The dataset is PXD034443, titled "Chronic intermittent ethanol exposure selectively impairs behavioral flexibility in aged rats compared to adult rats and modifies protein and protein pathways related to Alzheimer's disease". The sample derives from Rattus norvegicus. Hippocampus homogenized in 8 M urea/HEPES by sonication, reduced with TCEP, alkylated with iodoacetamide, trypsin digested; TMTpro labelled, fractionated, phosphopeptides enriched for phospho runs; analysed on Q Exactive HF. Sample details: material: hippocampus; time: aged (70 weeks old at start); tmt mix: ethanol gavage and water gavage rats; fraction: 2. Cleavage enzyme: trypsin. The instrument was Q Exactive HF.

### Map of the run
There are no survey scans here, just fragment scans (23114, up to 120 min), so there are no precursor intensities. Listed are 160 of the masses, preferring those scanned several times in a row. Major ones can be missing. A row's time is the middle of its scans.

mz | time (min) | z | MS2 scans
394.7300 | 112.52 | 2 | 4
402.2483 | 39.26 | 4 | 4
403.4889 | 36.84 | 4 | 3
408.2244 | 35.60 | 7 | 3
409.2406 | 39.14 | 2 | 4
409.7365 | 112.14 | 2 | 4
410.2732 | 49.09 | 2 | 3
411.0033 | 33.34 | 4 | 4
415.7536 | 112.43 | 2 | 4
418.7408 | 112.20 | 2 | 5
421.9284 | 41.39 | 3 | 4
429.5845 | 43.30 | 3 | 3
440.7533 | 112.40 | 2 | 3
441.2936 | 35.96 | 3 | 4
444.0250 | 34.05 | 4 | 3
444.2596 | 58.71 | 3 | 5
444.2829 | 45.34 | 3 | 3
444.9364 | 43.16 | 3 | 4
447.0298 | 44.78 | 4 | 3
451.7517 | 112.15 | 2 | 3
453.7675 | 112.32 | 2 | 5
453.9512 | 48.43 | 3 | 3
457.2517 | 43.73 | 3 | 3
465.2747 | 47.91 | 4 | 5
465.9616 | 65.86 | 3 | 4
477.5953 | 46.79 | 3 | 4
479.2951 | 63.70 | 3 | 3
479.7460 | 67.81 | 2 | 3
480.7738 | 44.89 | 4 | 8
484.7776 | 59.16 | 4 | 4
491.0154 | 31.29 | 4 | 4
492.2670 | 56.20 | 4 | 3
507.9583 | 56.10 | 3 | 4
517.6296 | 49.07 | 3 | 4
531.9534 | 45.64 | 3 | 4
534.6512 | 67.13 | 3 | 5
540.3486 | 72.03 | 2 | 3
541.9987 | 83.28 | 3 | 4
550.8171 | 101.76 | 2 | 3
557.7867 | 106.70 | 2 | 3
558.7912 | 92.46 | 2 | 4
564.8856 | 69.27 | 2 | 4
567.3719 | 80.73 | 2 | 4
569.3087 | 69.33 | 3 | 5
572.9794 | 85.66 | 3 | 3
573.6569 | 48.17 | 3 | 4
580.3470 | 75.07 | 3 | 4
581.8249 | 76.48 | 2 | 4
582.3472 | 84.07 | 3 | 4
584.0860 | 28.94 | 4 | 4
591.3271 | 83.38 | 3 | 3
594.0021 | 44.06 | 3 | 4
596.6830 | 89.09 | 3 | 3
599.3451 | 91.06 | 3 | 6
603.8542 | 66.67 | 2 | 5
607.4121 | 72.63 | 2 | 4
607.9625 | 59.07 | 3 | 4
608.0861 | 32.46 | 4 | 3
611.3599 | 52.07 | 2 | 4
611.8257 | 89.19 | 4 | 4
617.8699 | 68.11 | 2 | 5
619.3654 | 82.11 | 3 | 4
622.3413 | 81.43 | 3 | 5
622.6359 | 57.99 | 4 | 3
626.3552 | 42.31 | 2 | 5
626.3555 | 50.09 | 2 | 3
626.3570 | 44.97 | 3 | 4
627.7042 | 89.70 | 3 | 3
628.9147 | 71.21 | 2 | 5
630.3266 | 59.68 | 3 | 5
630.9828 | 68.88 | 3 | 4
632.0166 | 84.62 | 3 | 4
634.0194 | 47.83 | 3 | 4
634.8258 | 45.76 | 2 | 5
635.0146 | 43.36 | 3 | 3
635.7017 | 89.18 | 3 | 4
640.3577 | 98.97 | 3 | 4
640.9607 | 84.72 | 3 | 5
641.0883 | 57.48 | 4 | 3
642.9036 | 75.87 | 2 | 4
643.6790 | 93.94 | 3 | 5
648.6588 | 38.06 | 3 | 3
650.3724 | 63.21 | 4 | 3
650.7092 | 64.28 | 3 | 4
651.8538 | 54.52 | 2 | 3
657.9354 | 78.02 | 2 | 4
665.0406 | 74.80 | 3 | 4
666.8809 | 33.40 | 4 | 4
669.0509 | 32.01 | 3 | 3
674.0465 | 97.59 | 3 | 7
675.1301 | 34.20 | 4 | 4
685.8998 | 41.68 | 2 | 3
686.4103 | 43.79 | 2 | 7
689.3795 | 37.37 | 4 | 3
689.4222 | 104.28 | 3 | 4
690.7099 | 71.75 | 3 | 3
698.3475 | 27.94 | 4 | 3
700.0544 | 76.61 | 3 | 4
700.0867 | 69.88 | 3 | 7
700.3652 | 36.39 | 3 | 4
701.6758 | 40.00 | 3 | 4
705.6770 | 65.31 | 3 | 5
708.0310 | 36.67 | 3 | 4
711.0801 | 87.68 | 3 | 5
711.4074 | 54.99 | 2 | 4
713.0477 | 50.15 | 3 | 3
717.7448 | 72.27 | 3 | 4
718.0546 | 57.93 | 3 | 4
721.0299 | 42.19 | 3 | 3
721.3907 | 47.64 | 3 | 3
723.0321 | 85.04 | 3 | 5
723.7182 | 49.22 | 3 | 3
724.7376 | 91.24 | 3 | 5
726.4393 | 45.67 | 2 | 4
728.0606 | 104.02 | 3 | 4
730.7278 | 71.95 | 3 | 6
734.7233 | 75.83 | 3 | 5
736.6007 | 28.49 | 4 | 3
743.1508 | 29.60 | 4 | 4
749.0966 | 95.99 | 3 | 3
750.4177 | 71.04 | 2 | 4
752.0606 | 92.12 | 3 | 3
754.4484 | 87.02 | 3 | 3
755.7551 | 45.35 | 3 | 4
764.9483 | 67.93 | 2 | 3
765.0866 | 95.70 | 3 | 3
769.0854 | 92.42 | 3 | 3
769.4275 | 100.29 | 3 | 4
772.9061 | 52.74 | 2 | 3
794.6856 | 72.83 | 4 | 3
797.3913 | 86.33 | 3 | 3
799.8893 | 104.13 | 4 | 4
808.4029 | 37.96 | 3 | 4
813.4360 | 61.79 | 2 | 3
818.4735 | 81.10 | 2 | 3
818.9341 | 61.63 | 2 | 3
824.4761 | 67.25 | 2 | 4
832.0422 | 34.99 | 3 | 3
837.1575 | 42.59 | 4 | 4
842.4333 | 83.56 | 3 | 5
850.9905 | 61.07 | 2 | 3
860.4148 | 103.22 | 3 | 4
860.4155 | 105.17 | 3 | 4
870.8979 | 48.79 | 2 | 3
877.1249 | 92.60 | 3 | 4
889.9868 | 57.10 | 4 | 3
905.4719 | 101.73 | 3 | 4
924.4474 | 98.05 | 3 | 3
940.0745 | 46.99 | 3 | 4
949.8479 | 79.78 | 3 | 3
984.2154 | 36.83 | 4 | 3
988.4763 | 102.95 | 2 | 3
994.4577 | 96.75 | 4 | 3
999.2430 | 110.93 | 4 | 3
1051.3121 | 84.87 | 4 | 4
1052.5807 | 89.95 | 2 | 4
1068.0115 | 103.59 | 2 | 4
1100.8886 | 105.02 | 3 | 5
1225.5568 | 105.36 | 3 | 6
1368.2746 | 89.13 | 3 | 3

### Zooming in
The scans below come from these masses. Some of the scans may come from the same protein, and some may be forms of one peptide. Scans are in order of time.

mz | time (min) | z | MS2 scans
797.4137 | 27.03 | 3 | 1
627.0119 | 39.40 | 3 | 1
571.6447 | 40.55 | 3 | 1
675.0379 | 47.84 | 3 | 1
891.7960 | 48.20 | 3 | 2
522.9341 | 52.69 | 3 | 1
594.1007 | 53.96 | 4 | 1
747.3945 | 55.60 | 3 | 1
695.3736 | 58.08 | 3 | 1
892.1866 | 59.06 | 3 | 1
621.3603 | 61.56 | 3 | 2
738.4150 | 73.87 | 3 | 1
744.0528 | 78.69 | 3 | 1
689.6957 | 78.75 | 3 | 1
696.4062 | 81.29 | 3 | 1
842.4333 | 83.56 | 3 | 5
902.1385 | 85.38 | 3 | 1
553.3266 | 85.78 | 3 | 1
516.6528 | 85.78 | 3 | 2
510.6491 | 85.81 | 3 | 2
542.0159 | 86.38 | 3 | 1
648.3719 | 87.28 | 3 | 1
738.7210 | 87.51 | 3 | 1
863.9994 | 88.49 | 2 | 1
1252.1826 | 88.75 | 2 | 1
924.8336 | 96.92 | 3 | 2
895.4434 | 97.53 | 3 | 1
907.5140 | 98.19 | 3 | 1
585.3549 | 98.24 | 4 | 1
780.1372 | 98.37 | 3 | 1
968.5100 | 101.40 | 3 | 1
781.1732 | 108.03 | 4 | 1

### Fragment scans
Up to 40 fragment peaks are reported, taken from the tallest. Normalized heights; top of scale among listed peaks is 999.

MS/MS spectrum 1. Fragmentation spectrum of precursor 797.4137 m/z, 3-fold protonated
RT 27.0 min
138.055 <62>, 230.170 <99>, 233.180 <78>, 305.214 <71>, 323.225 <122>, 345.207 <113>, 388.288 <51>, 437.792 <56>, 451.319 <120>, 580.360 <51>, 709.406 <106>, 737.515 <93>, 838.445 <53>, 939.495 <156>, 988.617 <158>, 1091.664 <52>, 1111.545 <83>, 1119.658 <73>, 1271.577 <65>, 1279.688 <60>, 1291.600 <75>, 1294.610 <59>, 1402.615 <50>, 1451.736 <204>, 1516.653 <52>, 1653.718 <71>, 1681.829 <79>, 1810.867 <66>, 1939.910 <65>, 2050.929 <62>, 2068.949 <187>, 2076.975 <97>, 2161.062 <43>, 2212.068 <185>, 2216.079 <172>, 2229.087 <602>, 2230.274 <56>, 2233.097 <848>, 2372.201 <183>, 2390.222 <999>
Identified fragments: 451.32 [y1] | 580.36 [y2] | 709.41 [y3] | 838.45 [y4] | 939.50 [y5] | 1111.55 [y7] | 1271.58 [y8] | 1402.62 [y9] | 1516.65 [y10] | 1653.72 [y11] | 737.52 [b1] | 437.79 [b2(2+)] | 988.62 [b3] | 1119.66 [b4] | 1279.69 [b5] | 1451.74 [b7] | 1681.83 [b9] | 1810.87 [b10] | 1939.91 [b11] | 1091.66 [a4] | 2390.22 [p] | 305.21 [whole tag]
Match: [TMTpro]-K[TMTpro]HNMC[Carbamidomethyl]GDTEEEK[TMTpro]
Certainty: 99%

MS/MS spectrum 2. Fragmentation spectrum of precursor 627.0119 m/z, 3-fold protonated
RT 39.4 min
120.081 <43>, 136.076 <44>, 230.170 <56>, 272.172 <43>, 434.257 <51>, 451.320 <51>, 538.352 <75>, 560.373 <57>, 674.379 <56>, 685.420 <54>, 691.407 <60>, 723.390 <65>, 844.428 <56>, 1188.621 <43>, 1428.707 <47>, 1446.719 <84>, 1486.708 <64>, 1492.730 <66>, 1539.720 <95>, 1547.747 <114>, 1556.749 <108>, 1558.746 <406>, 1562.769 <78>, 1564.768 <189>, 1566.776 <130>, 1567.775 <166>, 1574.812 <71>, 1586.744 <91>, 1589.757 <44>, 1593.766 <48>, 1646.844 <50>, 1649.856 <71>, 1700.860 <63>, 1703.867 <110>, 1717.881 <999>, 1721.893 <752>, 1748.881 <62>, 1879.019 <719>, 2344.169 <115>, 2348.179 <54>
Identified fragments: 451.32 [y1] | 538.35 [y2] | 685.42 [y3] | 1188.62 [y8] | 723.39 [y10(2+)] | 434.26 [b1] | 691.41 [b3] | 1428.71 [b10] | 674.38 [b3-NH3] | 1879.02 [p] | 120.08 [immonium F] | 136.08 [immonium Y]
Match: [TMTpro]-ETRPEGGYFSK[TMTpro]
Certainty: 90%

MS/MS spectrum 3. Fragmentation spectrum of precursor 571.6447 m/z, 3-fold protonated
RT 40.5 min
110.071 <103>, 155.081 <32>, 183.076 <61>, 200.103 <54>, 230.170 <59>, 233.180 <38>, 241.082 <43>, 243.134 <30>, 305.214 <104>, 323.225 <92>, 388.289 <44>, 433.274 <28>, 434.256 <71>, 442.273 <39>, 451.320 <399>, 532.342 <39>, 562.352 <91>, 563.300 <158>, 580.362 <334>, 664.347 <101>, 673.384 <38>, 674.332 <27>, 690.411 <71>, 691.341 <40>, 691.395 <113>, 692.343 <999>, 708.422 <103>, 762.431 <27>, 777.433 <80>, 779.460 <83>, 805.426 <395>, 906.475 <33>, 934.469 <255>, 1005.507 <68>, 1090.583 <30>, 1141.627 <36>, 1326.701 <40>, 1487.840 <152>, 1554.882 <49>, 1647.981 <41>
Identified fragments: 451.32 [y1] | 580.36 [y2] | 708.42 [y3] | 779.46 [y4] | 434.26 [b1] | 563.30 [b2] | 692.34 [b3] | 805.43 [b4] | 934.47 [b5] | 1005.51 [b6] | 562.35 [y2-H2O] | 690.41 [y3-H2O] | 691.40 [y3-NH3] | 762.43 [y4-NH3] | 674.33 [b3-H2O] | 664.35 [a3] | 777.43 [a4] | 906.48 [a5] | 200.10 [internal AQ] | 243.13 [internal EI] | 305.21 [whole tag]
Match: [TMTpro]-EEEIEAQEK[TMTpro]
Certainty: 99%

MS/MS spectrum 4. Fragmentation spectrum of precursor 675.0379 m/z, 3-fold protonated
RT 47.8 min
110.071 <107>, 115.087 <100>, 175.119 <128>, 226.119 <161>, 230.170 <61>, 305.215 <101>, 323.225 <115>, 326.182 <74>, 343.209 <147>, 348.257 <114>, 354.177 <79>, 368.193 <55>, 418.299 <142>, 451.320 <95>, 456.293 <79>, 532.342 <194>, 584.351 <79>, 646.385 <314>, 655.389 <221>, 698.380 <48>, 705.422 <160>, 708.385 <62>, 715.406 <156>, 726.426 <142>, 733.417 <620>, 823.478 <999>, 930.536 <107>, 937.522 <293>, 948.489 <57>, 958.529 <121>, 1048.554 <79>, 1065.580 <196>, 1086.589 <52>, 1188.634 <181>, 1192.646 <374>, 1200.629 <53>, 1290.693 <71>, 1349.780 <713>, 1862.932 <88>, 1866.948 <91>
Identified fragments: 175.12 [y1] | 343.21 [y3] | 456.29 [y4] | 584.35 [y5] | 655.39 [y6] | 726.43 [y7] | 823.48 [y8] | 937.52 [y9] | 1065.58 [y10] | 1290.69 [y12] | 418.30 [b1] | 532.34 [b2] | 646.39 [b3] | 733.42 [b4] | 958.53 [b6] | 1086.59 [b7] | 1200.63 [b8] | 326.18 [y3-NH3] | 1048.55 [y10-NH3] | 715.41 [b4-H2O] | 705.42 [a4] | 930.54 [a6] | 226.12 [internal PQ] | 354.18 [internal PQQ] | 368.19 [internal PAAQ] | 305.22 [whole tag]
Match: [TMTpro]-LNNSPQQNPAAQLPAR
Certainty: 99%

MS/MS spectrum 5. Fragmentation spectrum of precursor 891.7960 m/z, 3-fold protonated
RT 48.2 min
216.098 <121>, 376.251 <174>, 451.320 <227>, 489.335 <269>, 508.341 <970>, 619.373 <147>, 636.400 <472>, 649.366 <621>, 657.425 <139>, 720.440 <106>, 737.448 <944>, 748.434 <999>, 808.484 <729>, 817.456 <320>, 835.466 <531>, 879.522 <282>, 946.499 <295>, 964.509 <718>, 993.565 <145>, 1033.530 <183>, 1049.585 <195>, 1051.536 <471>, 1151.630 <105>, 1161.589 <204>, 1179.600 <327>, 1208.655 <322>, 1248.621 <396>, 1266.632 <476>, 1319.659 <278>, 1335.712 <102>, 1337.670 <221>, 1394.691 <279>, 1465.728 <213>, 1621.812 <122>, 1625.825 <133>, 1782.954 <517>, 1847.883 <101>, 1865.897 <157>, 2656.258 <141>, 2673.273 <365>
Identified fragments: 451.32 [y1] | 508.34 [y2] | 636.40 [y3] | 737.45 [y4] | 808.48 [y5] | 879.52 [y6] | 993.57 [y7] | 1151.63 [y9] | 1208.66 [y10] | 376.25 [b1] | 489.34 [b2] | 649.37 [b3] | 748.43 [b4] | 835.47 [b5] | 964.51 [b6] | 1051.54 [b7] | 1179.60 [b8] | 1266.63 [b9] | 1337.67 [b10] | 1394.69 [b11] | 1465.73 [b12] | 1865.90 [b17] | 619.37 [y3-NH3] | 817.46 [b5-H2O] | 946.50 [b6-H2O] | 1033.53 [b7-H2O] | 1161.59 [b8-H2O] | 1248.62 [b9-H2O] | 1319.66 [b10-H2O] | 1847.88 [b17-H2O] | 720.44 [a4] | 216.10 [internal SQ]
Match: [TMTpro]-ALC[Carbamidomethyl]VSESQSAGAGTGNAATQGK[TMTpro]
Certainty: 99%

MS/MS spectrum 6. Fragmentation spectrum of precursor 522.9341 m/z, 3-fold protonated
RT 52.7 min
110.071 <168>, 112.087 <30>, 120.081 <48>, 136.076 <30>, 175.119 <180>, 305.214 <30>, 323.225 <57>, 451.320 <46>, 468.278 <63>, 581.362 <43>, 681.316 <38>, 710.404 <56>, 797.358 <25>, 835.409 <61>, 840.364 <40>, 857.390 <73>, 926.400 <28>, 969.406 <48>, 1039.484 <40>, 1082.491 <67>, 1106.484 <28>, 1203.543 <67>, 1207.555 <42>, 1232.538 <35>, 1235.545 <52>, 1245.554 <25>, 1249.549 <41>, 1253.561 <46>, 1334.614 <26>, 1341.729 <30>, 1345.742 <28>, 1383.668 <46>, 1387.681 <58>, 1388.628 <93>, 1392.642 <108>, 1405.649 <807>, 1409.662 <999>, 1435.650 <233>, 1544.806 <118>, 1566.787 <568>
Identified fragments: 175.12 [y1] | 835.41 [y7] | 468.28 [b1] | 581.36 [b2] | 969.41 [y8-NH3] | 1082.49 [y9-NH3] | 1566.79 [p] | 112.09 [immonium R-NH3] | 136.08 [immonium Y] | 305.21 [whole tag]
Match: [TMTpro]-YLEC[Carbamidomethyl]SALTQR with a sodium ion in place of a proton (+21.982 Da); the site is not settled
Certainty: 40%

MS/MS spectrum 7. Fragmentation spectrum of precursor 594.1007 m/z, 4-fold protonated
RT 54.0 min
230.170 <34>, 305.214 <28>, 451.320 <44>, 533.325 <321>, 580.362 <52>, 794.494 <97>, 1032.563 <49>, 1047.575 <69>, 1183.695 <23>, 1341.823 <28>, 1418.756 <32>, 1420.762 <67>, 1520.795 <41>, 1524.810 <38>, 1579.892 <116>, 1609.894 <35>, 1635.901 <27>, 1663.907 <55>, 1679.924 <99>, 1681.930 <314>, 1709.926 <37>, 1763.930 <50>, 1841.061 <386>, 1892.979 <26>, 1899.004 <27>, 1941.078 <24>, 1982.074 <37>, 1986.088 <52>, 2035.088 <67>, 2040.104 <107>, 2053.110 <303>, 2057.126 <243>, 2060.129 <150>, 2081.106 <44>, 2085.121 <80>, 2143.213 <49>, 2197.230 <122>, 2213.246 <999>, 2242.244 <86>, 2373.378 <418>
Identified fragments: 451.32 [y1] | 580.36 [y2] | 794.49 [y4] | 1341.82 [y6] | 1841.06 [y10] | 533.33 [b2] | 1032.56 [b6] | 1579.89 [b8] | 1663.91 [b9-NH3] | 2373.38 [p] | 305.21 [whole tag]
Match: [TMTpro]-LDLRDDK[TMTpro]DTIEK[TMTpro]
Certainty: 90%

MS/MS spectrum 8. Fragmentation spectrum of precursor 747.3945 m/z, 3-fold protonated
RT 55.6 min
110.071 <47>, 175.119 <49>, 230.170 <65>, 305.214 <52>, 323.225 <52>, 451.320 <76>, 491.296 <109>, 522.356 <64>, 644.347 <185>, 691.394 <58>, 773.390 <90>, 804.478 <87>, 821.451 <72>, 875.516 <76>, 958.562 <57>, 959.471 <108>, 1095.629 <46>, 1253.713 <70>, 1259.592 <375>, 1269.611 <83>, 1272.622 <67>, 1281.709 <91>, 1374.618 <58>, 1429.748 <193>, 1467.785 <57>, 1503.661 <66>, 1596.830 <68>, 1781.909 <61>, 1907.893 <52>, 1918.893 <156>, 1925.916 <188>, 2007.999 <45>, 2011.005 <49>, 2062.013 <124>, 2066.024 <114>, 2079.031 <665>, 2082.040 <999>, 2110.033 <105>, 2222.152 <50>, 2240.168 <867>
Identified fragments: 175.12 [y1] | 644.35 [y6] | 773.39 [y7] | 959.47 [y8] | 1259.59 [y11] | 1374.62 [y12] | 1503.66 [y13] | 491.30 [b3(2+)] | 1095.63 [b5] | 1281.71 [b6] | 1467.79 [b7] | 1596.83 [b8] | 1781.91 [b10] | 1253.71 [a6] | 2240.17 [p] | 305.21 [whole tag]
Match: [TMTpro]-K[TMTpro]EDGGWWEGQINGR
Certainty: 99%

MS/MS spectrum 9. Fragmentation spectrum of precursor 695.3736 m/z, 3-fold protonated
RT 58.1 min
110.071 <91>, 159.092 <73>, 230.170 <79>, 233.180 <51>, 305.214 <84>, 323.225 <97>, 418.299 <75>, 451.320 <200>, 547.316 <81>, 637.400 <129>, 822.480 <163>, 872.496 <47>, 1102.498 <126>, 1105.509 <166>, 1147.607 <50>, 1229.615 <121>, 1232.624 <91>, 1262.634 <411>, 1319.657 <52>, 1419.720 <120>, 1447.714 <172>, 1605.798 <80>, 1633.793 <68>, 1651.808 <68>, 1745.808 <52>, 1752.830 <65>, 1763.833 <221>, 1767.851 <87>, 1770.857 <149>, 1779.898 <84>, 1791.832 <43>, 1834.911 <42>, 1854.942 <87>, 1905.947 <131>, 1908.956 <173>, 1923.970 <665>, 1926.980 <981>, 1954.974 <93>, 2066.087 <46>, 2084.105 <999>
Identified fragments: 451.32 [y1] | 637.40 [y2] | 822.48 [y4] | 418.30 [b1] | 1147.61 [b6] | 1262.63 [b7] | 1319.66 [b8] | 1447.71 [b9] | 1633.79 [b10] | 872.50 [b4-NH3] | 1419.72 [a9] | 1605.80 [a10] | 2084.11 [p] | 159.09 [immonium W] | 305.21 [whole tag]
Match: [TMTpro]-LWREEEDGQWK[TMTpro]
Certainty: 99%

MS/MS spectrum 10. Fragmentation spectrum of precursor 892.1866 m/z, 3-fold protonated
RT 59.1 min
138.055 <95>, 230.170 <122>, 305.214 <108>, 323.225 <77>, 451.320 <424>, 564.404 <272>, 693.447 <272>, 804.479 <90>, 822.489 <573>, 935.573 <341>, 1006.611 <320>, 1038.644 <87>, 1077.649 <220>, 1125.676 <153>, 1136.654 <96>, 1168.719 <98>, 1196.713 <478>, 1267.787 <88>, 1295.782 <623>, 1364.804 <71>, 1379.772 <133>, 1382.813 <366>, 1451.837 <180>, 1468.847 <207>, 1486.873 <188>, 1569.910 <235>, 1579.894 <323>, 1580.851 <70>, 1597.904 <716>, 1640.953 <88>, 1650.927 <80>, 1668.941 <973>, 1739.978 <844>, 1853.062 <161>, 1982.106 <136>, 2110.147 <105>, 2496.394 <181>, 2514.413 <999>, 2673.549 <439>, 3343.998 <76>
Identified fragments: 451.32 [y1] | 564.40 [y2] | 693.45 [y3] | 822.49 [y4] | 935.57 [y5] | 1006.61 [y6] | 1077.65 [y7] | 1379.77 [y10] | 1038.64 [b4] | 1125.68 [b5] | 1196.71 [b6] | 1295.78 [b7] | 1382.81 [b8] | 1597.90 [b10] | 1668.94 [b11] | 1739.98 [b12] | 1853.06 [b13] | 1982.11 [b14] | 804.48 [y4-H2O] | 1364.80 [b8-H2O] | 1451.84 [b9-H2O] | 1579.89 [b10-H2O] | 1650.93 [b11-H2O] | 1168.72 [a6] | 1267.79 [a7] | 1569.91 [a10] | 1640.95 [a11] | 305.21 [whole tag]
Match: [TMTpro]-AK[TMTpro]TESAVSSQAAIEELK[TMTpro]
Certainty: 99%

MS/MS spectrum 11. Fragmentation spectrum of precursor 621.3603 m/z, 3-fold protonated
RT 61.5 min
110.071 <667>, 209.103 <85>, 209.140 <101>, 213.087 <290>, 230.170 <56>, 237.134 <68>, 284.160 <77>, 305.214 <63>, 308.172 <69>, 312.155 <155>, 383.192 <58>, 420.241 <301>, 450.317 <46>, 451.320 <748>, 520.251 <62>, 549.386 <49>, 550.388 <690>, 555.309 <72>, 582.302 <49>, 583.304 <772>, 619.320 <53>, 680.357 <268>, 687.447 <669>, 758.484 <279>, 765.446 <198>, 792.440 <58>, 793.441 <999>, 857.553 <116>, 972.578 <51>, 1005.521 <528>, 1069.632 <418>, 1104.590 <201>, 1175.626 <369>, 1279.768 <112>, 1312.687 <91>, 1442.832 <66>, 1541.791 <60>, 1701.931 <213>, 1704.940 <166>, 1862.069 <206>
Identified fragments: 451.32 [y1] | 550.39 [y2] | 687.45 [y3] | 758.48 [y4] | 857.55 [y5] | 972.58 [y6] | 1069.63 [y7] | 1279.77 [y9] | 1442.83 [y10] | 420.24 [b1] | 583.30 [b2] | 680.36 [b3] | 793.44 [b4] | 1005.52 [b6] | 1104.59 [b7] | 1175.63 [b8] | 1312.69 [b9] | 555.31 [a2] | 765.45 [a4] | 1862.07 [p] | 209.10 [internal AH] | 209.14 [internal HV-CO] | 213.09 [internal PD] | 237.13 [internal HV] | 308.17 [internal VAH] | 312.16 [internal PDV] | 383.19 [internal PDVA] | 520.25 [internal PDVAH] | 619.32 [internal PDVAHV] | 110.07 [immonium H] | 305.21 [whole tag]
Match: [TMTpro]-DYPLPDVAHVK[TMTpro]
Certainty: 99%

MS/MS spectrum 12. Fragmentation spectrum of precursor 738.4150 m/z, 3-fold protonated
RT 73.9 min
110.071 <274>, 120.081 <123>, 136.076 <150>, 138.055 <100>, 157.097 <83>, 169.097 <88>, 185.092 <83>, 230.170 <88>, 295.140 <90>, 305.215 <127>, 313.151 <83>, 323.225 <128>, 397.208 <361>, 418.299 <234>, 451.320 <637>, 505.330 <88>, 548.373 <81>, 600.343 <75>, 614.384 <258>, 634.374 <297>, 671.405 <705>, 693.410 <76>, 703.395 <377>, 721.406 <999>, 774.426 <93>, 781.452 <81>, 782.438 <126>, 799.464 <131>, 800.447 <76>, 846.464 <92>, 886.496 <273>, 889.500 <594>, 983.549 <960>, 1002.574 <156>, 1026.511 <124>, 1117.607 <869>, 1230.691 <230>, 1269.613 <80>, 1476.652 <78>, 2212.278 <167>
Identified fragments: 451.32 [y1] | 614.38 [y2] | 671.41 [y3] | 799.46 [y4] | 886.50 [y5] | 983.55 [y6] | 418.30 [b1] | 505.33 [b2] | 634.37 [b3] | 721.41 [b4] | 889.50 [b6] | 1002.57 [b7] | 1117.61 [b8] | 1230.69 [b9] | 781.45 [y4-H2O] | 782.44 [y4-NH3] | 703.40 [b4-H2O] | 800.45 [b5-H2O] | 693.41 [a4] | 157.10 [internal SP-CO] | 169.10 [internal PA] | 185.09 [internal SP] | 295.14 [internal PSQ-H2O] | 313.15 [internal PSQ] | 397.21 [internal PALD] | 136.08 [immonium Y] | 305.22 [whole tag]
Match: [TMTpro]-ISESPALDLPSQGYK[TMTpro]
Certainty: 99%

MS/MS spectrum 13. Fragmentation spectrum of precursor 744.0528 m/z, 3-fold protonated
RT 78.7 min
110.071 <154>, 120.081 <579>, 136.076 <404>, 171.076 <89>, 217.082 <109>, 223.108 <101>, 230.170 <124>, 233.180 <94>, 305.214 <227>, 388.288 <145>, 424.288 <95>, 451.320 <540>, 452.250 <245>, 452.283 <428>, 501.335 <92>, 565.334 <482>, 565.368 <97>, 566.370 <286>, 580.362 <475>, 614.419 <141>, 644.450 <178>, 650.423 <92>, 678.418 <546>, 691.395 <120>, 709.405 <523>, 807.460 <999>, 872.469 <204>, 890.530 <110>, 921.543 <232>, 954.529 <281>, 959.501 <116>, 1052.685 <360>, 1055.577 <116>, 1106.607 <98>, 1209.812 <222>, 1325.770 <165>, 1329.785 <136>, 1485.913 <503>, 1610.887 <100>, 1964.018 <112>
Identified fragments: 451.32 [y1] | 580.36 [y2] | 709.41 [y3] | 872.47 [y4] | 959.50 [y5] | 452.25 [b1] | 565.33 [b2] | 678.42 [b3] | 807.46 [b4] | 954.53 [b5] | 1055.58 [b6] | 691.40 [y3-H2O] | 501.34 [b2-CH4SO] | 614.42 [b3-CH4SO] | 890.53 [b5-CH4SO] | 1106.61 [b7-CH4SO] | 650.42 [a3] | 217.08 [internal TD] | 120.08 [immonium F] | 136.08 [immonium Y] | 305.21 [whole tag]
Match: [TMTpro]-M[Oxidation]LLEFTDTSYEEK[TMTpro]
Certainty: 99%

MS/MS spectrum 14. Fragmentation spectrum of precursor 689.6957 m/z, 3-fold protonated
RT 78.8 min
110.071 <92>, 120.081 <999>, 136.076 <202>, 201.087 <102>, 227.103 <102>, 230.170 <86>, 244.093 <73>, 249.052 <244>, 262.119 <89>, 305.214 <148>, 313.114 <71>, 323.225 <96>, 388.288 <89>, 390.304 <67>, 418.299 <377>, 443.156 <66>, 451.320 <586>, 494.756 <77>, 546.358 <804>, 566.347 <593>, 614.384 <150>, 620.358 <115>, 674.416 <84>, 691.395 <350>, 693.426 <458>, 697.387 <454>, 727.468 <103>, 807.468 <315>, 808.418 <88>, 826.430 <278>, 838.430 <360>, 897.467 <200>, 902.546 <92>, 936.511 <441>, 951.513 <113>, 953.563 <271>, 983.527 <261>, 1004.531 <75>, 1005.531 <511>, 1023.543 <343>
Identified fragments: 451.32 [y1] | 566.35 [y2] | 697.39 [y3] | 826.43 [y4] | 897.47 [y5] | 418.30 [b1] | 546.36 [b2] | 693.43 [b3] | 807.47 [b4] | 936.51 [b5] | 1023.54 [b6] | 808.42 [y4-H2O] | 1005.53 [b6-H2O] | 390.30 [a1] | 201.09 [internal AE] | 244.09 [internal NE] | 262.12 [internal FN] | 120.08 [immonium F] | 305.21 [whole tag]
Match: [TMTpro]-IQFNESFAEMN[Deamidated]K[TMTpro]
Certainty: 99%

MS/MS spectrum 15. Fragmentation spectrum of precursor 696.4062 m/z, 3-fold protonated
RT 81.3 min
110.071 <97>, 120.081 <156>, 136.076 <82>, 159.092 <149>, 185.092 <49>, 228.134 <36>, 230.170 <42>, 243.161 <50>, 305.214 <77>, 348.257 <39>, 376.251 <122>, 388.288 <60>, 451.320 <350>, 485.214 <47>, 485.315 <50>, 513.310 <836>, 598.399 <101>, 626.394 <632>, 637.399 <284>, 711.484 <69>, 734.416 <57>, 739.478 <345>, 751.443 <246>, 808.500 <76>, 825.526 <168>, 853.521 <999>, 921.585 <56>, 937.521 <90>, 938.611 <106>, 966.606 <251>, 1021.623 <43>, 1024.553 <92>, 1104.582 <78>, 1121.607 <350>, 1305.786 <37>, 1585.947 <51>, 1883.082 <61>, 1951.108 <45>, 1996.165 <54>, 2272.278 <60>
Identified fragments: 451.32 [y1] | 637.40 [y2] | 751.44 [y3] | 937.52 [y4] | 1024.55 [y5] | 1121.61 [y6] | 376.25 [b1] | 513.31 [b2] | 626.39 [b3] | 739.48 [b4] | 853.52 [b5] | 966.61 [b6] | 734.42 [y3-NH3] | 1104.58 [y6-NH3] | 348.26 [a1] | 485.32 [a2] | 598.40 [a3] | 711.48 [a4] | 825.53 [a5] | 938.61 [a6] | 185.09 [internal PS] | 228.13 [internal LN] | 485.21 [internal PSWN] | 110.07 [immonium H] | 159.09 [immonium W] | 305.21 [whole tag]
Match: [TMTpro]-AHLLNIPSWNWK[TMTpro]
Certainty: 99%

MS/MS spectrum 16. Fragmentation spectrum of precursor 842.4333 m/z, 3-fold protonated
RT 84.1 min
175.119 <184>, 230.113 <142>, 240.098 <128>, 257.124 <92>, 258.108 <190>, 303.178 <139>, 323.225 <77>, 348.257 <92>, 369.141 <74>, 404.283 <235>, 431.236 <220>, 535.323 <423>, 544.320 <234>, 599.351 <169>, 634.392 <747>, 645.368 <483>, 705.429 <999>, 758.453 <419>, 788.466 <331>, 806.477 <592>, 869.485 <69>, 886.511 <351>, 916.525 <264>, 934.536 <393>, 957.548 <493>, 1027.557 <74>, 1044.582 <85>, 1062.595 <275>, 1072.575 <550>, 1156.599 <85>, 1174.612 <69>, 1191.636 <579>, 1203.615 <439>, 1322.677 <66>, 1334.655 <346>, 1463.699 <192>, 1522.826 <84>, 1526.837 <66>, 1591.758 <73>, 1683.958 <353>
Identified fragments: 175.12 [y1] | 303.18 [y2] | 431.24 [y3] | 544.32 [y4] | 645.37 [y5] | 758.45 [y6] | 886.51 [y7] | 957.55 [y8] | 1072.58 [y9] | 1203.62 [y10] | 1334.66 [y11] | 1463.70 [y12] | 1591.76 [y13] | 404.28 [b1] | 535.32 [b2] | 634.39 [b3] | 705.43 [b4] | 806.48 [b5] | 934.54 [b6] | 1062.60 [b7] | 1191.64 [b8] | 1322.68 [b9] | 869.49 [y7-NH3] | 788.47 [b5-H2O] | 916.53 [b6-H2O] | 1044.58 [b7-H2O] | 1174.61 [b8-NH3] | 230.11 [internal TQ] | 240.10 [internal QE-H2O] | 257.12 [internal QQ] | 258.11 [internal QE]
Match: [TMTpro]-VMVATQQEMMDAQLTLQQR
Certainty: 99%

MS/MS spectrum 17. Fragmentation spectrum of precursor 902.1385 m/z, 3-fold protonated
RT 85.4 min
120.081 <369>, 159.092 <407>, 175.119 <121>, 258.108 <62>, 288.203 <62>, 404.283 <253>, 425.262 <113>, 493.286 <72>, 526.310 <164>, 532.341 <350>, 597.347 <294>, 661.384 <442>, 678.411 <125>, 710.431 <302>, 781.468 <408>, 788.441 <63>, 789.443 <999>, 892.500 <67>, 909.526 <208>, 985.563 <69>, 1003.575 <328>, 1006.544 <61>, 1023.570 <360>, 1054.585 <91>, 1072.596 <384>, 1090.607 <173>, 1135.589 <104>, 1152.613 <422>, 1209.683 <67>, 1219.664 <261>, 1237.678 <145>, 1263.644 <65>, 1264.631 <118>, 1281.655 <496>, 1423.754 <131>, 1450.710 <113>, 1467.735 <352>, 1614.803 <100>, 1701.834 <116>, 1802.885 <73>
Identified fragments: 175.12 [y1] | 288.20 [y2] | 425.26 [y3] | 526.31 [y4] | 597.35 [y5] | 710.43 [y6] | 781.47 [y7] | 909.53 [y8] | 1023.57 [y9] | 1152.61 [y10] | 1281.66 [y11] | 1467.74 [y12] | 1614.80 [y13] | 1701.83 [y14] | 1802.89 [y15] | 404.28 [b1] | 532.34 [b2] | 661.38 [b3] | 789.44 [b4] | 1003.58 [b6] | 1090.61 [b7] | 1237.68 [b8] | 1423.75 [b9] | 892.50 [y8-NH3] | 1006.54 [y9-NH3] | 1135.59 [y10-NH3] | 1263.64 [y11-H2O] | 1264.63 [y11-NH3] | 1450.71 [y12-NH3] | 985.56 [b6-H2O] | 1072.60 [b7-H2O] | 1219.66 [b8-H2O] | 1209.68 [a8] | 258.11 [internal QE] | 120.08 [immonium F] | 159.09 [immonium W]
Match: [TMTpro]-VQEQLTSFWEENQALATHIR
Certainty: 99%

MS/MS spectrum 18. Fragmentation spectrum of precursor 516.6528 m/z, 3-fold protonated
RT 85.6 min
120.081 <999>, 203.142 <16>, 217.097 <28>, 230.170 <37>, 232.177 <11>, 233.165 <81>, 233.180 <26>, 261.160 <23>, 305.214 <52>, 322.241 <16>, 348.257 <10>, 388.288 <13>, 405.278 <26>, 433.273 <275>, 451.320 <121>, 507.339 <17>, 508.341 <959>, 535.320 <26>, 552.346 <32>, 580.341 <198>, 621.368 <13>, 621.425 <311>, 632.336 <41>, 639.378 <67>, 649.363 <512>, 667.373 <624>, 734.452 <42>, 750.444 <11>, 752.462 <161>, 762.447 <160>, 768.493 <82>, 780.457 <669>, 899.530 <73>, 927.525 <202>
Identified fragments: 451.32 [y1] | 508.34 [y2] | 621.43 [y3] | 768.49 [y4] | 433.27 [b1] | 580.34 [b2] | 667.37 [b3] | 780.46 [b4] | 927.53 [b5] | 649.36 [b3-H2O] | 762.45 [b4-H2O] | 405.28 [a1] | 552.35 [a2] | 639.38 [a3] | 752.46 [a4] | 899.53 [a5] | 233.17 [internal LF-CO] | 261.16 [internal LF] | 120.08 [immonium F] | 305.21 [whole tag]
Match: [TMTpro]-QFSLFLGK[TMTpro]
Certainty: 99%

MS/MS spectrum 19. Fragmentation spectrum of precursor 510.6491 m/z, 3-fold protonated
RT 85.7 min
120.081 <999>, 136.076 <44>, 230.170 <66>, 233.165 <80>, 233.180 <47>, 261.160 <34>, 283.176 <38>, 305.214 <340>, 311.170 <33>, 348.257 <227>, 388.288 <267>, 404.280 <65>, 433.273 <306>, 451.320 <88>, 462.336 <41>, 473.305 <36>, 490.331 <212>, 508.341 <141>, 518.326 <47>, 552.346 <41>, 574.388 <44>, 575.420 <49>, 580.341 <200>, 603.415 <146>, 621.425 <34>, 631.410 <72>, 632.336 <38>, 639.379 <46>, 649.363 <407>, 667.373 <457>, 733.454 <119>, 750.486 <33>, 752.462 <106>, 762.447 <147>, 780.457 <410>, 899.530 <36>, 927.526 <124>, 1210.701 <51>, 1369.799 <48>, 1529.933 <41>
Identified fragments: none
Match: not identified

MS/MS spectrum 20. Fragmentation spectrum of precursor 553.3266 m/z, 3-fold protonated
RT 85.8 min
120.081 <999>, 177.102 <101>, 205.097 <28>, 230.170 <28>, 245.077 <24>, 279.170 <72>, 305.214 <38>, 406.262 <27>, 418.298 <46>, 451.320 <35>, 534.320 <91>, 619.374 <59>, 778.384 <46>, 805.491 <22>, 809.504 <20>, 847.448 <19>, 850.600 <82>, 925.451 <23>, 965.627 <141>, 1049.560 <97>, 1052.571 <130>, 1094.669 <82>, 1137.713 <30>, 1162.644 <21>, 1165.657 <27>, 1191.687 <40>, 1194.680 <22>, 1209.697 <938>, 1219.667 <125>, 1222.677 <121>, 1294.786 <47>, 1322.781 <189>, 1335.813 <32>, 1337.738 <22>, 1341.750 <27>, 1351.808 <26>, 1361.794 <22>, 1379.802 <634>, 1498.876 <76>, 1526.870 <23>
Identified fragments: 279.17 [y2] | 418.30 [b1] | 850.60 [b2] | 965.63 [b3] | 1094.67 [b4] | 1209.70 [b5] | 1322.78 [b6] | 1379.80 [b7] | 1526.87 [b8] | 1191.69 [b5-H2O] | 1361.79 [b7-H2O] | 1294.79 [a6] | 1351.81 [a7] | 1498.88 [a8] | 177.10 [internal GF-CO] | 205.10 [internal GF] | 245.08 [internal DE] | 120.08 [immonium F] | 305.21 [whole tag]
Match: [TMTpro]-LK[TMTpro]DEDLGFL
Certainty: 99%

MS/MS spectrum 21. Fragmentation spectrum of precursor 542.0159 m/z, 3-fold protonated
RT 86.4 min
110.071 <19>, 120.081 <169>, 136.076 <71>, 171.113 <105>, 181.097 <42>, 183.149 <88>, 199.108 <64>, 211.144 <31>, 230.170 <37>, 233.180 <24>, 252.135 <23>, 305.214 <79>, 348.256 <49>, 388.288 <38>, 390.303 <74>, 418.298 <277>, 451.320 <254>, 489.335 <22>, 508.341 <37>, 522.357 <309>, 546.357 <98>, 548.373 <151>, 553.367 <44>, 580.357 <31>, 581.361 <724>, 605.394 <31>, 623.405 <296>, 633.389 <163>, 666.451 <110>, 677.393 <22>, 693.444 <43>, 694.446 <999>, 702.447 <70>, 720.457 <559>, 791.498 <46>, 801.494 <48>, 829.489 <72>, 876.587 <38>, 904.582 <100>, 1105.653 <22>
Identified fragments: 451.32 [y1] | 522.36 [y2] | 623.41 [y3] | 720.46 [y4] | 418.30 [b1] | 581.36 [b2] | 694.45 [b3] | 791.50 [b4] | 904.58 [b5] | 605.39 [y3-H2O] | 702.45 [y4-H2O] | 390.30 [a1] | 553.37 [a2] | 666.45 [a3] | 876.59 [a5] | 171.11 [internal PT-CO] | 181.10 [internal PT-H2O] | 183.15 [internal IP-CO] | 199.11 [internal PT] | 211.14 [internal IP] | 136.08 [immonium Y] | 305.21 [whole tag]
Match: [TMTpro]-IYIPLPTAK[TMTpro]
Certainty: 99%

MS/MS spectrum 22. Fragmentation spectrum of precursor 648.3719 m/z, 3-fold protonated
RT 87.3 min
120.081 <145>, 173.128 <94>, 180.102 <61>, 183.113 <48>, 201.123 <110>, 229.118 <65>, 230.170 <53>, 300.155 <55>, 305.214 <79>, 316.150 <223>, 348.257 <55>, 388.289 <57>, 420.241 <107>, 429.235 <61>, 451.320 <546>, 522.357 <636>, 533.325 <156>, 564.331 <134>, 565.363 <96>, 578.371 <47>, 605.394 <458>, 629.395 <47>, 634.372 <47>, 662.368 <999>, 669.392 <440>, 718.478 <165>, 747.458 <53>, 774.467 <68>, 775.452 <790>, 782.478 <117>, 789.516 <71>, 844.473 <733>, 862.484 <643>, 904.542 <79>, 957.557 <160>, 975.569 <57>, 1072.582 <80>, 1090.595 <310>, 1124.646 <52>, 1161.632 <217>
Identified fragments: 451.32 [y1] | 522.36 [y2] | 669.39 [y3] | 782.48 [y4] | 420.24 [b1] | 533.33 [b2] | 662.37 [b3] | 775.45 [b4] | 862.48 [b5] | 975.57 [b6] | 1090.60 [b7] | 1161.63 [b8] | 605.39 [y3-CH4SO] | 718.48 [y4-CH4SO] | 789.52 [y5-CH4SO] | 904.54 [y6-CH4SO] | 844.47 [b5-H2O] | 957.56 [b6-H2O] | 1072.58 [b7-H2O] | 634.37 [a3] | 747.46 [a4] | 173.13 [internal IS-CO] | 183.11 [internal IS-H2O] | 201.12 [internal IS] | 229.12 [internal ID] | 300.16 [internal IDA] | 316.15 [internal SID] | 429.24 [internal ISID] | 305.21 [whole tag]
Match: [TMTpro]-DLEISIDALM[Oxidation]AK[TMTpro]
Certainty: 99%

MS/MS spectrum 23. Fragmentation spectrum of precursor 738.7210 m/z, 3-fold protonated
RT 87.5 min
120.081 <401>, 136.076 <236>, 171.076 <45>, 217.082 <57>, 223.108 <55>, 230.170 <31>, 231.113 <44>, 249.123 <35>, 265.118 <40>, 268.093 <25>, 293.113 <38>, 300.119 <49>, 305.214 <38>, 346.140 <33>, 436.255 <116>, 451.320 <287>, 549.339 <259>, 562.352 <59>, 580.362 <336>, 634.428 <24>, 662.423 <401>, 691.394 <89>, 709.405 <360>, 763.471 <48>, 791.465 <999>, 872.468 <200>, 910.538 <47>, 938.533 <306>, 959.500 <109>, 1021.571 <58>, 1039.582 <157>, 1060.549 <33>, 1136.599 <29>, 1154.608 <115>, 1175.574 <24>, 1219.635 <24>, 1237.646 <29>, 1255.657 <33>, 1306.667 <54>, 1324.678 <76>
Relative to scan 13, this peptide measures about 16.00 Da lighter. Recurring here: scan 13's y1, y2, y3, y4 and y5. Shifted by that mass: scan 13's b1 to 436.26, b2 to 549.34, b3 to 662.42, b4 to 791.47, b5 to 938.53.
Identified fragments: 451.32 [y1] | 580.36 [y2] | 709.41 [y3] | 872.47 [y4] | 959.50 [y5] | 1060.55 [y6] | 1175.57 [y7] | 436.26 [b1] | 549.34 [b2] | 662.42 [b3] | 791.47 [b4] | 938.53 [b5] | 1039.58 [b6] | 1154.61 [b7] | 1255.66 [b8] | 562.35 [y2-H2O] | 691.39 [y3-H2O] | 1021.57 [b6-H2O] | 1136.60 [b7-H2O] | 1237.65 [b8-H2O] | 1324.68 [b9-H2O] | 634.43 [a3] | 763.47 [a4] | 910.54 [a5] | 217.08 [internal TD] | 231.11 [internal FT-H2O] | 249.12 [internal FT] | 265.12 [internal YE-CO] | 293.11 [internal YE] | 120.08 [immonium F] | 136.08 [immonium Y] | 305.21 [whole tag]
Match: [TMTpro]-MLLEFTDTSYEEK[TMTpro]
Certainty: 99%

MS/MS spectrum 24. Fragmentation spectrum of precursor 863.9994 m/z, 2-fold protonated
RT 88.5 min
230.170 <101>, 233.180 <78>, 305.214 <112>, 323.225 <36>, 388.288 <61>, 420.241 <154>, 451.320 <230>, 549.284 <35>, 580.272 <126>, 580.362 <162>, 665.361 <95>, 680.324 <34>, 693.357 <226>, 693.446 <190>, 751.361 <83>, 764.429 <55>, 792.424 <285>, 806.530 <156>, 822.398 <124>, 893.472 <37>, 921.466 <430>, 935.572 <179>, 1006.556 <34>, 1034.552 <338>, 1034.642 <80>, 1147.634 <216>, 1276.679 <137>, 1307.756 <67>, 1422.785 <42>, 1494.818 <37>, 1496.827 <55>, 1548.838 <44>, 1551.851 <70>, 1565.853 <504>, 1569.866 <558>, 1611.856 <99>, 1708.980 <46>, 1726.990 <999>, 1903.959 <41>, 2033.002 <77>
Identified fragments: 451.32 [y1] | 580.36 [y2] | 693.45 [y3] | 806.53 [y4] | 935.57 [y5] | 1034.64 [y6] | 1307.76 [y8] | 420.24 [b1] | 580.27 [b2] | 693.36 [b3] | 792.42 [b4] | 921.47 [b5] | 1034.55 [b6] | 1147.63 [b7] | 1276.68 [b8] | 665.36 [a3] | 764.43 [a4] | 893.47 [a5] | 1006.56 [a6] | 1726.99 [p] | 305.21 [whole tag]
Match: [TMTpro]-DC[Carbamidomethyl]LVELLEK[TMTpro]
Certainty: 99%

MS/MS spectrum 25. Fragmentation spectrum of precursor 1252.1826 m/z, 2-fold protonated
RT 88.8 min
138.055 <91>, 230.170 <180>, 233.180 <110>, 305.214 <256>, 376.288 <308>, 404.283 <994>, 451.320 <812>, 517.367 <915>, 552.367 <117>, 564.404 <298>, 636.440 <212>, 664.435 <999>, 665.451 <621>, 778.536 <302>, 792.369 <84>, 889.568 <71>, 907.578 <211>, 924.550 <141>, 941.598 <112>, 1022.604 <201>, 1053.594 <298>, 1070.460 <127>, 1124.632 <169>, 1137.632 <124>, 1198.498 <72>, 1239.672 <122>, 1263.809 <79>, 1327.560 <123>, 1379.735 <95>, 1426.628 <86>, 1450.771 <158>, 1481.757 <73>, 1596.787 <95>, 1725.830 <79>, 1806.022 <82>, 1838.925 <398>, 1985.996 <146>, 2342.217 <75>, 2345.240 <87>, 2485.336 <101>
Identified fragments: 451.32 [y1] | 564.40 [y2] | 665.45 [y3] | 778.54 [y4] | 907.58 [y5] | 1022.60 [y6] | 1137.63 [y7] | 1379.74 [y9] | 1450.77 [y10] | 404.28 [b1] | 517.37 [b2] | 664.44 [b3] | 924.55 [b5] | 1053.59 [b6] | 1124.63 [b7] | 1481.76 [b10] | 1596.79 [b11] | 1725.83 [b12] | 1838.93 [b13] | 889.57 [y5-H2O] | 376.29 [a1] | 636.44 [a3] | 305.21 [whole tag]
Match: [TMTpro]-VIFPYEAQNDDELTIK[TMTpro]
Certainty: 99%

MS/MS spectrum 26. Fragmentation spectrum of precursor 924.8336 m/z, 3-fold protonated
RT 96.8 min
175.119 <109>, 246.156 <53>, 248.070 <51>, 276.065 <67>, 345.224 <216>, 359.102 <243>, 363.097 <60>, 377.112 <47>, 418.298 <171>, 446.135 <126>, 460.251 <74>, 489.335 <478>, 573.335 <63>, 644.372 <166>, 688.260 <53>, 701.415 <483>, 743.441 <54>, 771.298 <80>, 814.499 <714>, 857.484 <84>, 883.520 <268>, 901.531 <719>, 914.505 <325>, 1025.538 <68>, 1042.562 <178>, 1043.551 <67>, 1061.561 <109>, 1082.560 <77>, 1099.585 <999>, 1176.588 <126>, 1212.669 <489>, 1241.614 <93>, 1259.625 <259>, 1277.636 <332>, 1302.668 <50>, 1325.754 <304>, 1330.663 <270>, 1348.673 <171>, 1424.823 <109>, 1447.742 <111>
Identified fragments: 175.12 [y1] | 246.16 [y2] | 345.22 [y3] | 460.25 [y4] | 573.34 [y5] | 644.37 [y6] | 743.44 [y7] | 857.48 [y8] | 914.51 [y9] | 1042.56 [y10] | 1099.59 [y11] | 1212.67 [y12] | 1325.75 [y13] | 1424.82 [y14] | 418.30 [b1] | 489.34 [b2] | 701.42 [b4] | 814.50 [b5] | 901.53 [b6] | 1061.56 [b7] | 1176.59 [b8] | 1277.64 [b9] | 1348.67 [b10] | 1447.74 [b11] | 1025.54 [y10-NH3] | 1082.56 [y11-NH3] | 883.52 [b6-H2O] | 1043.55 [b7-H2O] | 1259.63 [b9-H2O] | 1330.66 [b10-H2O] | 248.07 [internal SC[Carbamidomethyl]] | 276.07 [internal C[Carbamidomethyl]D] | 359.10 [internal C[Carbamidomethyl]DT-H2O] | 363.10 [internal SC[Carbamidomethyl]D] | 377.11 [internal C[Carbamidomethyl]DT] | 688.26 [internal PDLSC[Carbamidomethyl]D]
Match: [TMTpro]-LAPDLSC[Carbamidomethyl]DTAVILGQGNVALDVAR
Certainty: 99%

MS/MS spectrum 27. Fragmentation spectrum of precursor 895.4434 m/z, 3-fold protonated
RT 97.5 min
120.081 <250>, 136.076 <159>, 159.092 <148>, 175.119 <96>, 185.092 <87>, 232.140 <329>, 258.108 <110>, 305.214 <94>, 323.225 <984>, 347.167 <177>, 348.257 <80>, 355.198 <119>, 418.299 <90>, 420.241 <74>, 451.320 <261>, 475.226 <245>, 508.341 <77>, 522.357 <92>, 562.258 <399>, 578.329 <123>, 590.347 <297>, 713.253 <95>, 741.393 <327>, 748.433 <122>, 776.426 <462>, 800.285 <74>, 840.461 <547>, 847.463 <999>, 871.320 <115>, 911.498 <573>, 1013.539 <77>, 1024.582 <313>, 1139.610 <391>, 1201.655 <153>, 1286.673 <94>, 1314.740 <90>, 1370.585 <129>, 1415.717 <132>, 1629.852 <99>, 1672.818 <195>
Identified fragments: 175.12 [y1] | 232.14 [y2] | 347.17 [y3] | 475.23 [y4] | 562.26 [y5] | 713.25 [y6] | 800.29 [y7] | 871.32 [y8] | 1370.59 [y13] | 420.24 [b1] | 590.35 [b3] | 776.43 [b4] | 847.46 [b5] | 1201.66 [b9] | 1314.74 [b10] | 1013.54 [b7-H2O] | 748.43 [a4] | 185.09 [internal PS] | 355.20 [internal PSIG] | 159.09 [immonium W] | 305.21 [whole tag]
Match: [TMTpro]-DVAWAPSIGLPTSTIASC[Trioxidation]SQDGR
Certainty: 90%

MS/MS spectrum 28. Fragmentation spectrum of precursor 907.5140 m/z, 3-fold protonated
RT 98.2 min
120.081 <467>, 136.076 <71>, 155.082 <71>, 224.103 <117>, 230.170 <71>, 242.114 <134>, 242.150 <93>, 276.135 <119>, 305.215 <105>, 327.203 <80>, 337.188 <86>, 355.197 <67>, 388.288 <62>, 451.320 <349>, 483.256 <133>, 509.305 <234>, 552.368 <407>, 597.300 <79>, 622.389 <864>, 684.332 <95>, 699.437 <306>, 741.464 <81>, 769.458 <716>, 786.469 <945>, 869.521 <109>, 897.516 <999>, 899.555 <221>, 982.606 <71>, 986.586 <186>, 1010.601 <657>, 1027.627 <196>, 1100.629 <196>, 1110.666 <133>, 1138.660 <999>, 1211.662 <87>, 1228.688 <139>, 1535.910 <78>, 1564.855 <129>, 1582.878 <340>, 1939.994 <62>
Identified fragments: 451.32 [y1] | 552.37 [y2] | 699.44 [y3] | 786.47 [y4] | 899.56 [y5] | 986.59 [y6] | 1100.63 [y7] | 1228.69 [y8] | 1582.88 [y12] | 509.31 [b2] | 622.39 [b3] | 769.46 [b4] | 897.52 [b5] | 1010.60 [b6] | 1138.66 [b7] | 1211.66 [y8-NH3] | 1564.86 [y12-H2O] | 741.46 [a4] | 869.52 [a5] | 982.61 [a6] | 1110.67 [a7] | 155.08 [internal PG] | 224.10 [internal PGS-H2O] | 242.11 [internal PGS] | 242.15 [internal QL] | 276.14 [internal FQ] | 355.20 [internal PGSI] | 483.26 [internal PGSIQ] | 597.30 [internal PGSIQN] | 120.08 [immonium F] | 305.22 [whole tag]
Match: [TMTpro]-GFLFQLQPGSIQNSISFTK[TMTpro]
Certainty: 99%

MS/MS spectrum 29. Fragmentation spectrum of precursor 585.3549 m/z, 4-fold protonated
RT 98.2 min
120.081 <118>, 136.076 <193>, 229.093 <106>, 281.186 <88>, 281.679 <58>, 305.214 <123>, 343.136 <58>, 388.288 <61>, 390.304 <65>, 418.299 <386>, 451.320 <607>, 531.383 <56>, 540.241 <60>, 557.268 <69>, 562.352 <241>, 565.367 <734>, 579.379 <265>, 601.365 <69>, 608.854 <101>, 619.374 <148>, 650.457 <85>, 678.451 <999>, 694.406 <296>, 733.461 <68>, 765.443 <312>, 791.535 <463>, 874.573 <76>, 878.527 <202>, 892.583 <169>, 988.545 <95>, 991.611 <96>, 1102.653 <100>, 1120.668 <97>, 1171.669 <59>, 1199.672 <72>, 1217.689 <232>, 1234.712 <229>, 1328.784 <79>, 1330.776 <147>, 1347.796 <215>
Identified fragments: 451.32 [y1] | 579.38 [y2] | 694.41 [y3] | 765.44 [y4] | 878.53 [y5] | 991.61 [y6] | 418.30 [b1] | 565.37 [b2] | 678.45 [b3] | 791.54 [b4] | 892.58 [b5] | 1120.67 [b7] | 1234.71 [b8] | 1347.80 [b9] | 562.35 [y2-NH3] | 281.68 [y2-NH3(2+)] | 601.37 [y8-NH3(2+)] | 874.57 [b5-H2O] | 1102.65 [b7-H2O] | 1217.69 [b8-NH3] | 1330.78 [b9-NH3] | 390.30 [a1] | 650.46 [a3] | 229.09 [internal NN] | 343.14 [internal NNN] | 120.08 [immonium F] | 305.21 [whole tag]
Match: [TMTpro]-IFLLTNNNLLLADQK[TMTpro]
Certainty: 99%

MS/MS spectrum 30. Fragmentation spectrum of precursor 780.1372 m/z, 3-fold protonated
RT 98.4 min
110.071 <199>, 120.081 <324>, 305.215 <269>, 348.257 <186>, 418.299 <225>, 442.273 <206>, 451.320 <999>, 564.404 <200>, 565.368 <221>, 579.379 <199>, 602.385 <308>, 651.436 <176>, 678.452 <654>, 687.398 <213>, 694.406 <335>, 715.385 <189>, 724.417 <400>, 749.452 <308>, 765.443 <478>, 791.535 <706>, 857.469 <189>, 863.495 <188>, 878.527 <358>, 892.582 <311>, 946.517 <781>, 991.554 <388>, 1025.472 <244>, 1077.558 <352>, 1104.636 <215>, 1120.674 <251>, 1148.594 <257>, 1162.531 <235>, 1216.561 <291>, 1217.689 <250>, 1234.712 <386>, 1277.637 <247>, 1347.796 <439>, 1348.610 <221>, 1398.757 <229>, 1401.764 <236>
The same neutral mass as scan 29, in a different charge state and at about the same time. The peaks in common include scan 29's b7, b8, b9, y1, y2, y3, y4 and y5.
Identified fragments: 451.32 [y1] | 579.38 [y2] | 694.41 [y3] | 765.44 [y4] | 878.53 [y5] | 418.30 [b1] | 565.37 [b2] | 678.45 [b3] | 791.54 [b4] | 892.58 [b5] | 1120.67 [b7] | 1234.71 [b8] | 1347.80 [b9] | 1217.69 [b8-NH3] | 120.08 [immonium F] | 305.22 [whole tag]
Match: [TMTpro]-IFLLTNNNLLLADQK[TMTpro]
Certainty: 99%
Probably mixed in: [TMTpro]-LIANDDMAELLLGESK[TMTpro] [z=3] - 724.42 [y4] | 946.52 [b6] | 1077.56 [b7] | 1148.59 [b8] | 1277.64 [b9]

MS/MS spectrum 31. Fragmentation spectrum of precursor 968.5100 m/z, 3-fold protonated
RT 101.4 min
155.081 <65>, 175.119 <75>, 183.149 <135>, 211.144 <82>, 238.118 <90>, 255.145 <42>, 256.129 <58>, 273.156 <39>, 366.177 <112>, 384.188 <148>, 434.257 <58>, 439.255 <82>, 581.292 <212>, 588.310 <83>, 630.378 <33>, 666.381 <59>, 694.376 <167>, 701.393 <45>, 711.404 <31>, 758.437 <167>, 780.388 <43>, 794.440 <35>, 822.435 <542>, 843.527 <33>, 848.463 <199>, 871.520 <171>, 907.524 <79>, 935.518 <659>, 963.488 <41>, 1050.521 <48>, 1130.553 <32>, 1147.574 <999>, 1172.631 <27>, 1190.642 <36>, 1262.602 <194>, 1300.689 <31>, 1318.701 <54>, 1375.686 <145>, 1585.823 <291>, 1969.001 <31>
Identified fragments: 175.12 [y1] | 588.31 [y5] | 701.39 [y6] | 848.46 [y7] | 963.49 [y8] | 1050.52 [y9] | 1147.57 [y10] | 1262.60 [y11] | 1375.69 [y12] | 1585.82 [y14] | 1969.00 [y18] | 434.26 [b1] | 581.29 [b2] | 694.38 [b3] | 822.44 [b4] | 935.52 [b5] | 1190.64 [b8] | 1318.70 [b9] | 1130.55 [y10-NH3] | 630.38 [b3-CH4SO] | 758.44 [b4-CH4SO] | 871.52 [b5-CH4SO] | 1172.63 [b8-H2O] | 1300.69 [b9-H2O] | 666.38 [a3] | 794.44 [a4] | 907.52 [a5] | 155.08 [internal PG] | 183.15 [internal LP-CO] | 211.14 [internal LP] | 238.12 [internal PGT-H2O] | 256.13 [internal PGT] | 384.19 [internal PGTQ] | 439.26 [internal PILD]
Match: [TMTpro]-EM[Oxidation]IQLPGTQPILDPSDFLGLQDR
Certainty: 99%

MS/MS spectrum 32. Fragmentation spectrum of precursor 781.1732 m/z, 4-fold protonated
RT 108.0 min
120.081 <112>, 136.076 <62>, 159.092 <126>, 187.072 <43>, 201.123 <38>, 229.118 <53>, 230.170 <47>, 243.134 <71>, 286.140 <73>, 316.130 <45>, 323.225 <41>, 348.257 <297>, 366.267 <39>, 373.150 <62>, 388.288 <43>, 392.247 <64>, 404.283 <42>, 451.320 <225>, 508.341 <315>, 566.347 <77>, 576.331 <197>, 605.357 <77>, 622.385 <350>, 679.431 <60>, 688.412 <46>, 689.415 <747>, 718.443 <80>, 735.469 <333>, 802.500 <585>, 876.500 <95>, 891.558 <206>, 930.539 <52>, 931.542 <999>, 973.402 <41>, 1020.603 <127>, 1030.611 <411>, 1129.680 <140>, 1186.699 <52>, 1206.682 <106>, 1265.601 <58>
Identified fragments: 451.32 [y1] | 508.34 [y2] | 622.39 [y3] | 735.47 [y4] | 891.56 [y6] | 1020.60 [y7] | 1206.68 [y8] | 404.28 [b1] | 576.33 [b3] | 689.42 [b4] | 802.50 [b5] | 931.54 [b6] | 1030.61 [b7] | 1129.68 [b8] | 1186.70 [b9] | 605.36 [y3-NH3] | 718.44 [y4-NH3] | 187.07 [internal GE] | 201.12 [internal DI-CO] | 229.12 [internal DI] | 243.13 [internal IE] | 286.14 [internal GDI] | 316.13 [internal WE] | 373.15 [internal EGW] | 159.09 [immonium W]
Match: [TMTpro]-VGDIIEVVGEVEEGWWEGVLNGK[TMTpro]
Certainty: 99%

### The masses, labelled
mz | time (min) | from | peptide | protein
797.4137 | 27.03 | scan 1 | [TMTpro]-K[TMTpro]HNMC[Carbamidomethyl]GDTEEEK[TMTpro] | Gstm5
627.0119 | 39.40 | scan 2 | [TMTpro]-ETRPEGGYFSK[TMTpro] | Pakap
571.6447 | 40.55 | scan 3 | [TMTpro]-EEEIEAQEK[TMTpro] | Dnajc8
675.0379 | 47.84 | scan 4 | [TMTpro]-LNNSPQQNPAAQLPAR | Myo6
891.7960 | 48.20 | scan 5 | [TMTpro]-ALC[Carbamidomethyl]VSESQSAGAGTGNAATQGK[TMTpro] | Pakap
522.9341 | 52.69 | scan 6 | [TMTpro]-YLEC[Carbamidomethyl]SALTQR plus a sodium ion in place of a proton (+21.982 Da), site not determined (only a guess) | Rac1, if the peptide is right
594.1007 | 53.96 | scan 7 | [TMTpro]-LDLRDDK[TMTpro]DTIEK[TMTpro] | Rac1
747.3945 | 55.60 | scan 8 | [TMTpro]-K[TMTpro]EDGGWWEGQINGR | Sh3kbp1
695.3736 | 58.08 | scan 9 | [TMTpro]-LWREEEDGQWK[TMTpro] | Sec13
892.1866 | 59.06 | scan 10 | [TMTpro]-AK[TMTpro]TESAVSSQAAIEELK[TMTpro] | Sh3kbp1
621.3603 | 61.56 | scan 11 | [TMTpro]-DYPLPDVAHVK[TMTpro] | Cox4i1
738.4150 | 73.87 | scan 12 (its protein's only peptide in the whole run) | [TMTpro]-ISESPALDLPSQGYK[TMTpro] | Ryr3 (rests on one peptide)
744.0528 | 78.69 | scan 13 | [TMTpro]-M[Oxidation]LLEFTDTSYEEK[TMTpro] | Gstm5
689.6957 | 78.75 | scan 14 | [TMTpro]-IQFNESFAEMN[Deamidated]K[TMTpro] | Cox4i1
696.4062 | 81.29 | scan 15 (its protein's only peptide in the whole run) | [TMTpro]-AHLLNIPSWNWK[TMTpro] | Kcnma1 (rests on one peptide)
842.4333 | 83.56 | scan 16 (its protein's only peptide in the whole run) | [TMTpro]-VMVATQQEMMDAQLTLQQR | Ndufb7 (rests on one peptide)
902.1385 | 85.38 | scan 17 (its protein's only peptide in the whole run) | [TMTpro]-VQEQLTSFWEENQALATHIR | Lama5 (rests on one peptide)
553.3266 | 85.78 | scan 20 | [TMTpro]-LK[TMTpro]DEDLGFL | Complement C2 (Q7TP05)
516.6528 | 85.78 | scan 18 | [TMTpro]-QFSLFLGK[TMTpro] | Gstm5
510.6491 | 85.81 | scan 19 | unassigned | -
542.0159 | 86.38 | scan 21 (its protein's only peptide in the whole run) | [TMTpro]-IYIPLPTAK[TMTpro] | Katnal1 (rests on one peptide)
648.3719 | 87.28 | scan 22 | [TMTpro]-DLEISIDALM[Oxidation]AK[TMTpro] | Myo6
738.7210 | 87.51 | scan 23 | [TMTpro]-MLLEFTDTSYEEK[TMTpro] | Gstm5
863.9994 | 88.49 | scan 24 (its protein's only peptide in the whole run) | [TMTpro]-DC[Carbamidomethyl]LVELLEK[TMTpro] | Qng1 (rests on one peptide)
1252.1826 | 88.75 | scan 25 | [TMTpro]-VIFPYEAQNDDELTIK[TMTpro] | Sh3kbp1
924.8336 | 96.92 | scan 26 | [TMTpro]-LAPDLSC[Carbamidomethyl]DTAVILGQGNVALDVAR | Fdxr
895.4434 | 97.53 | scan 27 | [TMTpro]-DVAWAPSIGLPTSTIASC[Trioxidation]SQDGR | Sec13
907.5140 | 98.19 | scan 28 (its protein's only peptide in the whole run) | [TMTpro]-GFLFQLQPGSIQNSISFTK[TMTpro] | Mterf2 (rests on one peptide)
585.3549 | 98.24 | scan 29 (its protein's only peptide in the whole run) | [TMTpro]-IFLLTNNNLLLADQK[TMTpro] | Myo1b (rests on one peptide)
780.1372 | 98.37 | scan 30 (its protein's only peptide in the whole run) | [TMTpro]-IFLLTNNNLLLADQK[TMTpro] | Myo1b (rests on one peptide)
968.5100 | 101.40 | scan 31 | [TMTpro]-EM[Oxidation]IQLPGTQPILDPSDFLGLQDR | Fdxr
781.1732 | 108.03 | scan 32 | [TMTpro]-VGDIIEVVGEVEEGWWEGVLNGK[TMTpro] | Sh3kbp1

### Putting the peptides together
- Scans 1, 13, 18 and 23: 3 peptides of Glutathione S-transferase Mu 5 (Gstm5, Q9Z1B2). These scans cover residues 23-35, 87-98 and 141-148 of its 225 residues.
- Scans 2 and 5: 2 peptides of Paralemmin A kinase anchor protein (Pakap, A0A8I6ADB4). These scans cover residues 602-623 and 881-891 of its 1081 residues.
- Scans 4 and 22: 2 peptides of Unconventional myosin-VI (Myo6, A0A8I6ACM8). These scans cover residues 873-884 and 1152-1167 of its 1294 residues.
- Scans 8, 10, 25 and 32: 4 peptides of SH3 domain-containing kinase-binding protein 1 (Sh3kbp1, Q925Q9). These scans cover residues 31-44, 121-143, 318-333 and 641-657 of its 709 residues.
- Scans 9 and 27: 2 peptides of Protein SEC13 homolog (Sec13, Q5XFW8). These scans cover residues 193-203 and 217-239 of its 322 residues.
- Scans 11 and 14: 2 peptides of Cytochrome c oxidase subunit 4 isoform 1, mitochondrial (Cox4i1, P10888). These scans cover residues 43-53 and 84-95 of its 169 residues.
- Scans 26 and 31: 2 peptides of NADPH:adrenodoxin oxidoreductase, mitochondrial (Fdxr, P56522). These scans cover residues 173-196 and 246-268 of its 494 residues.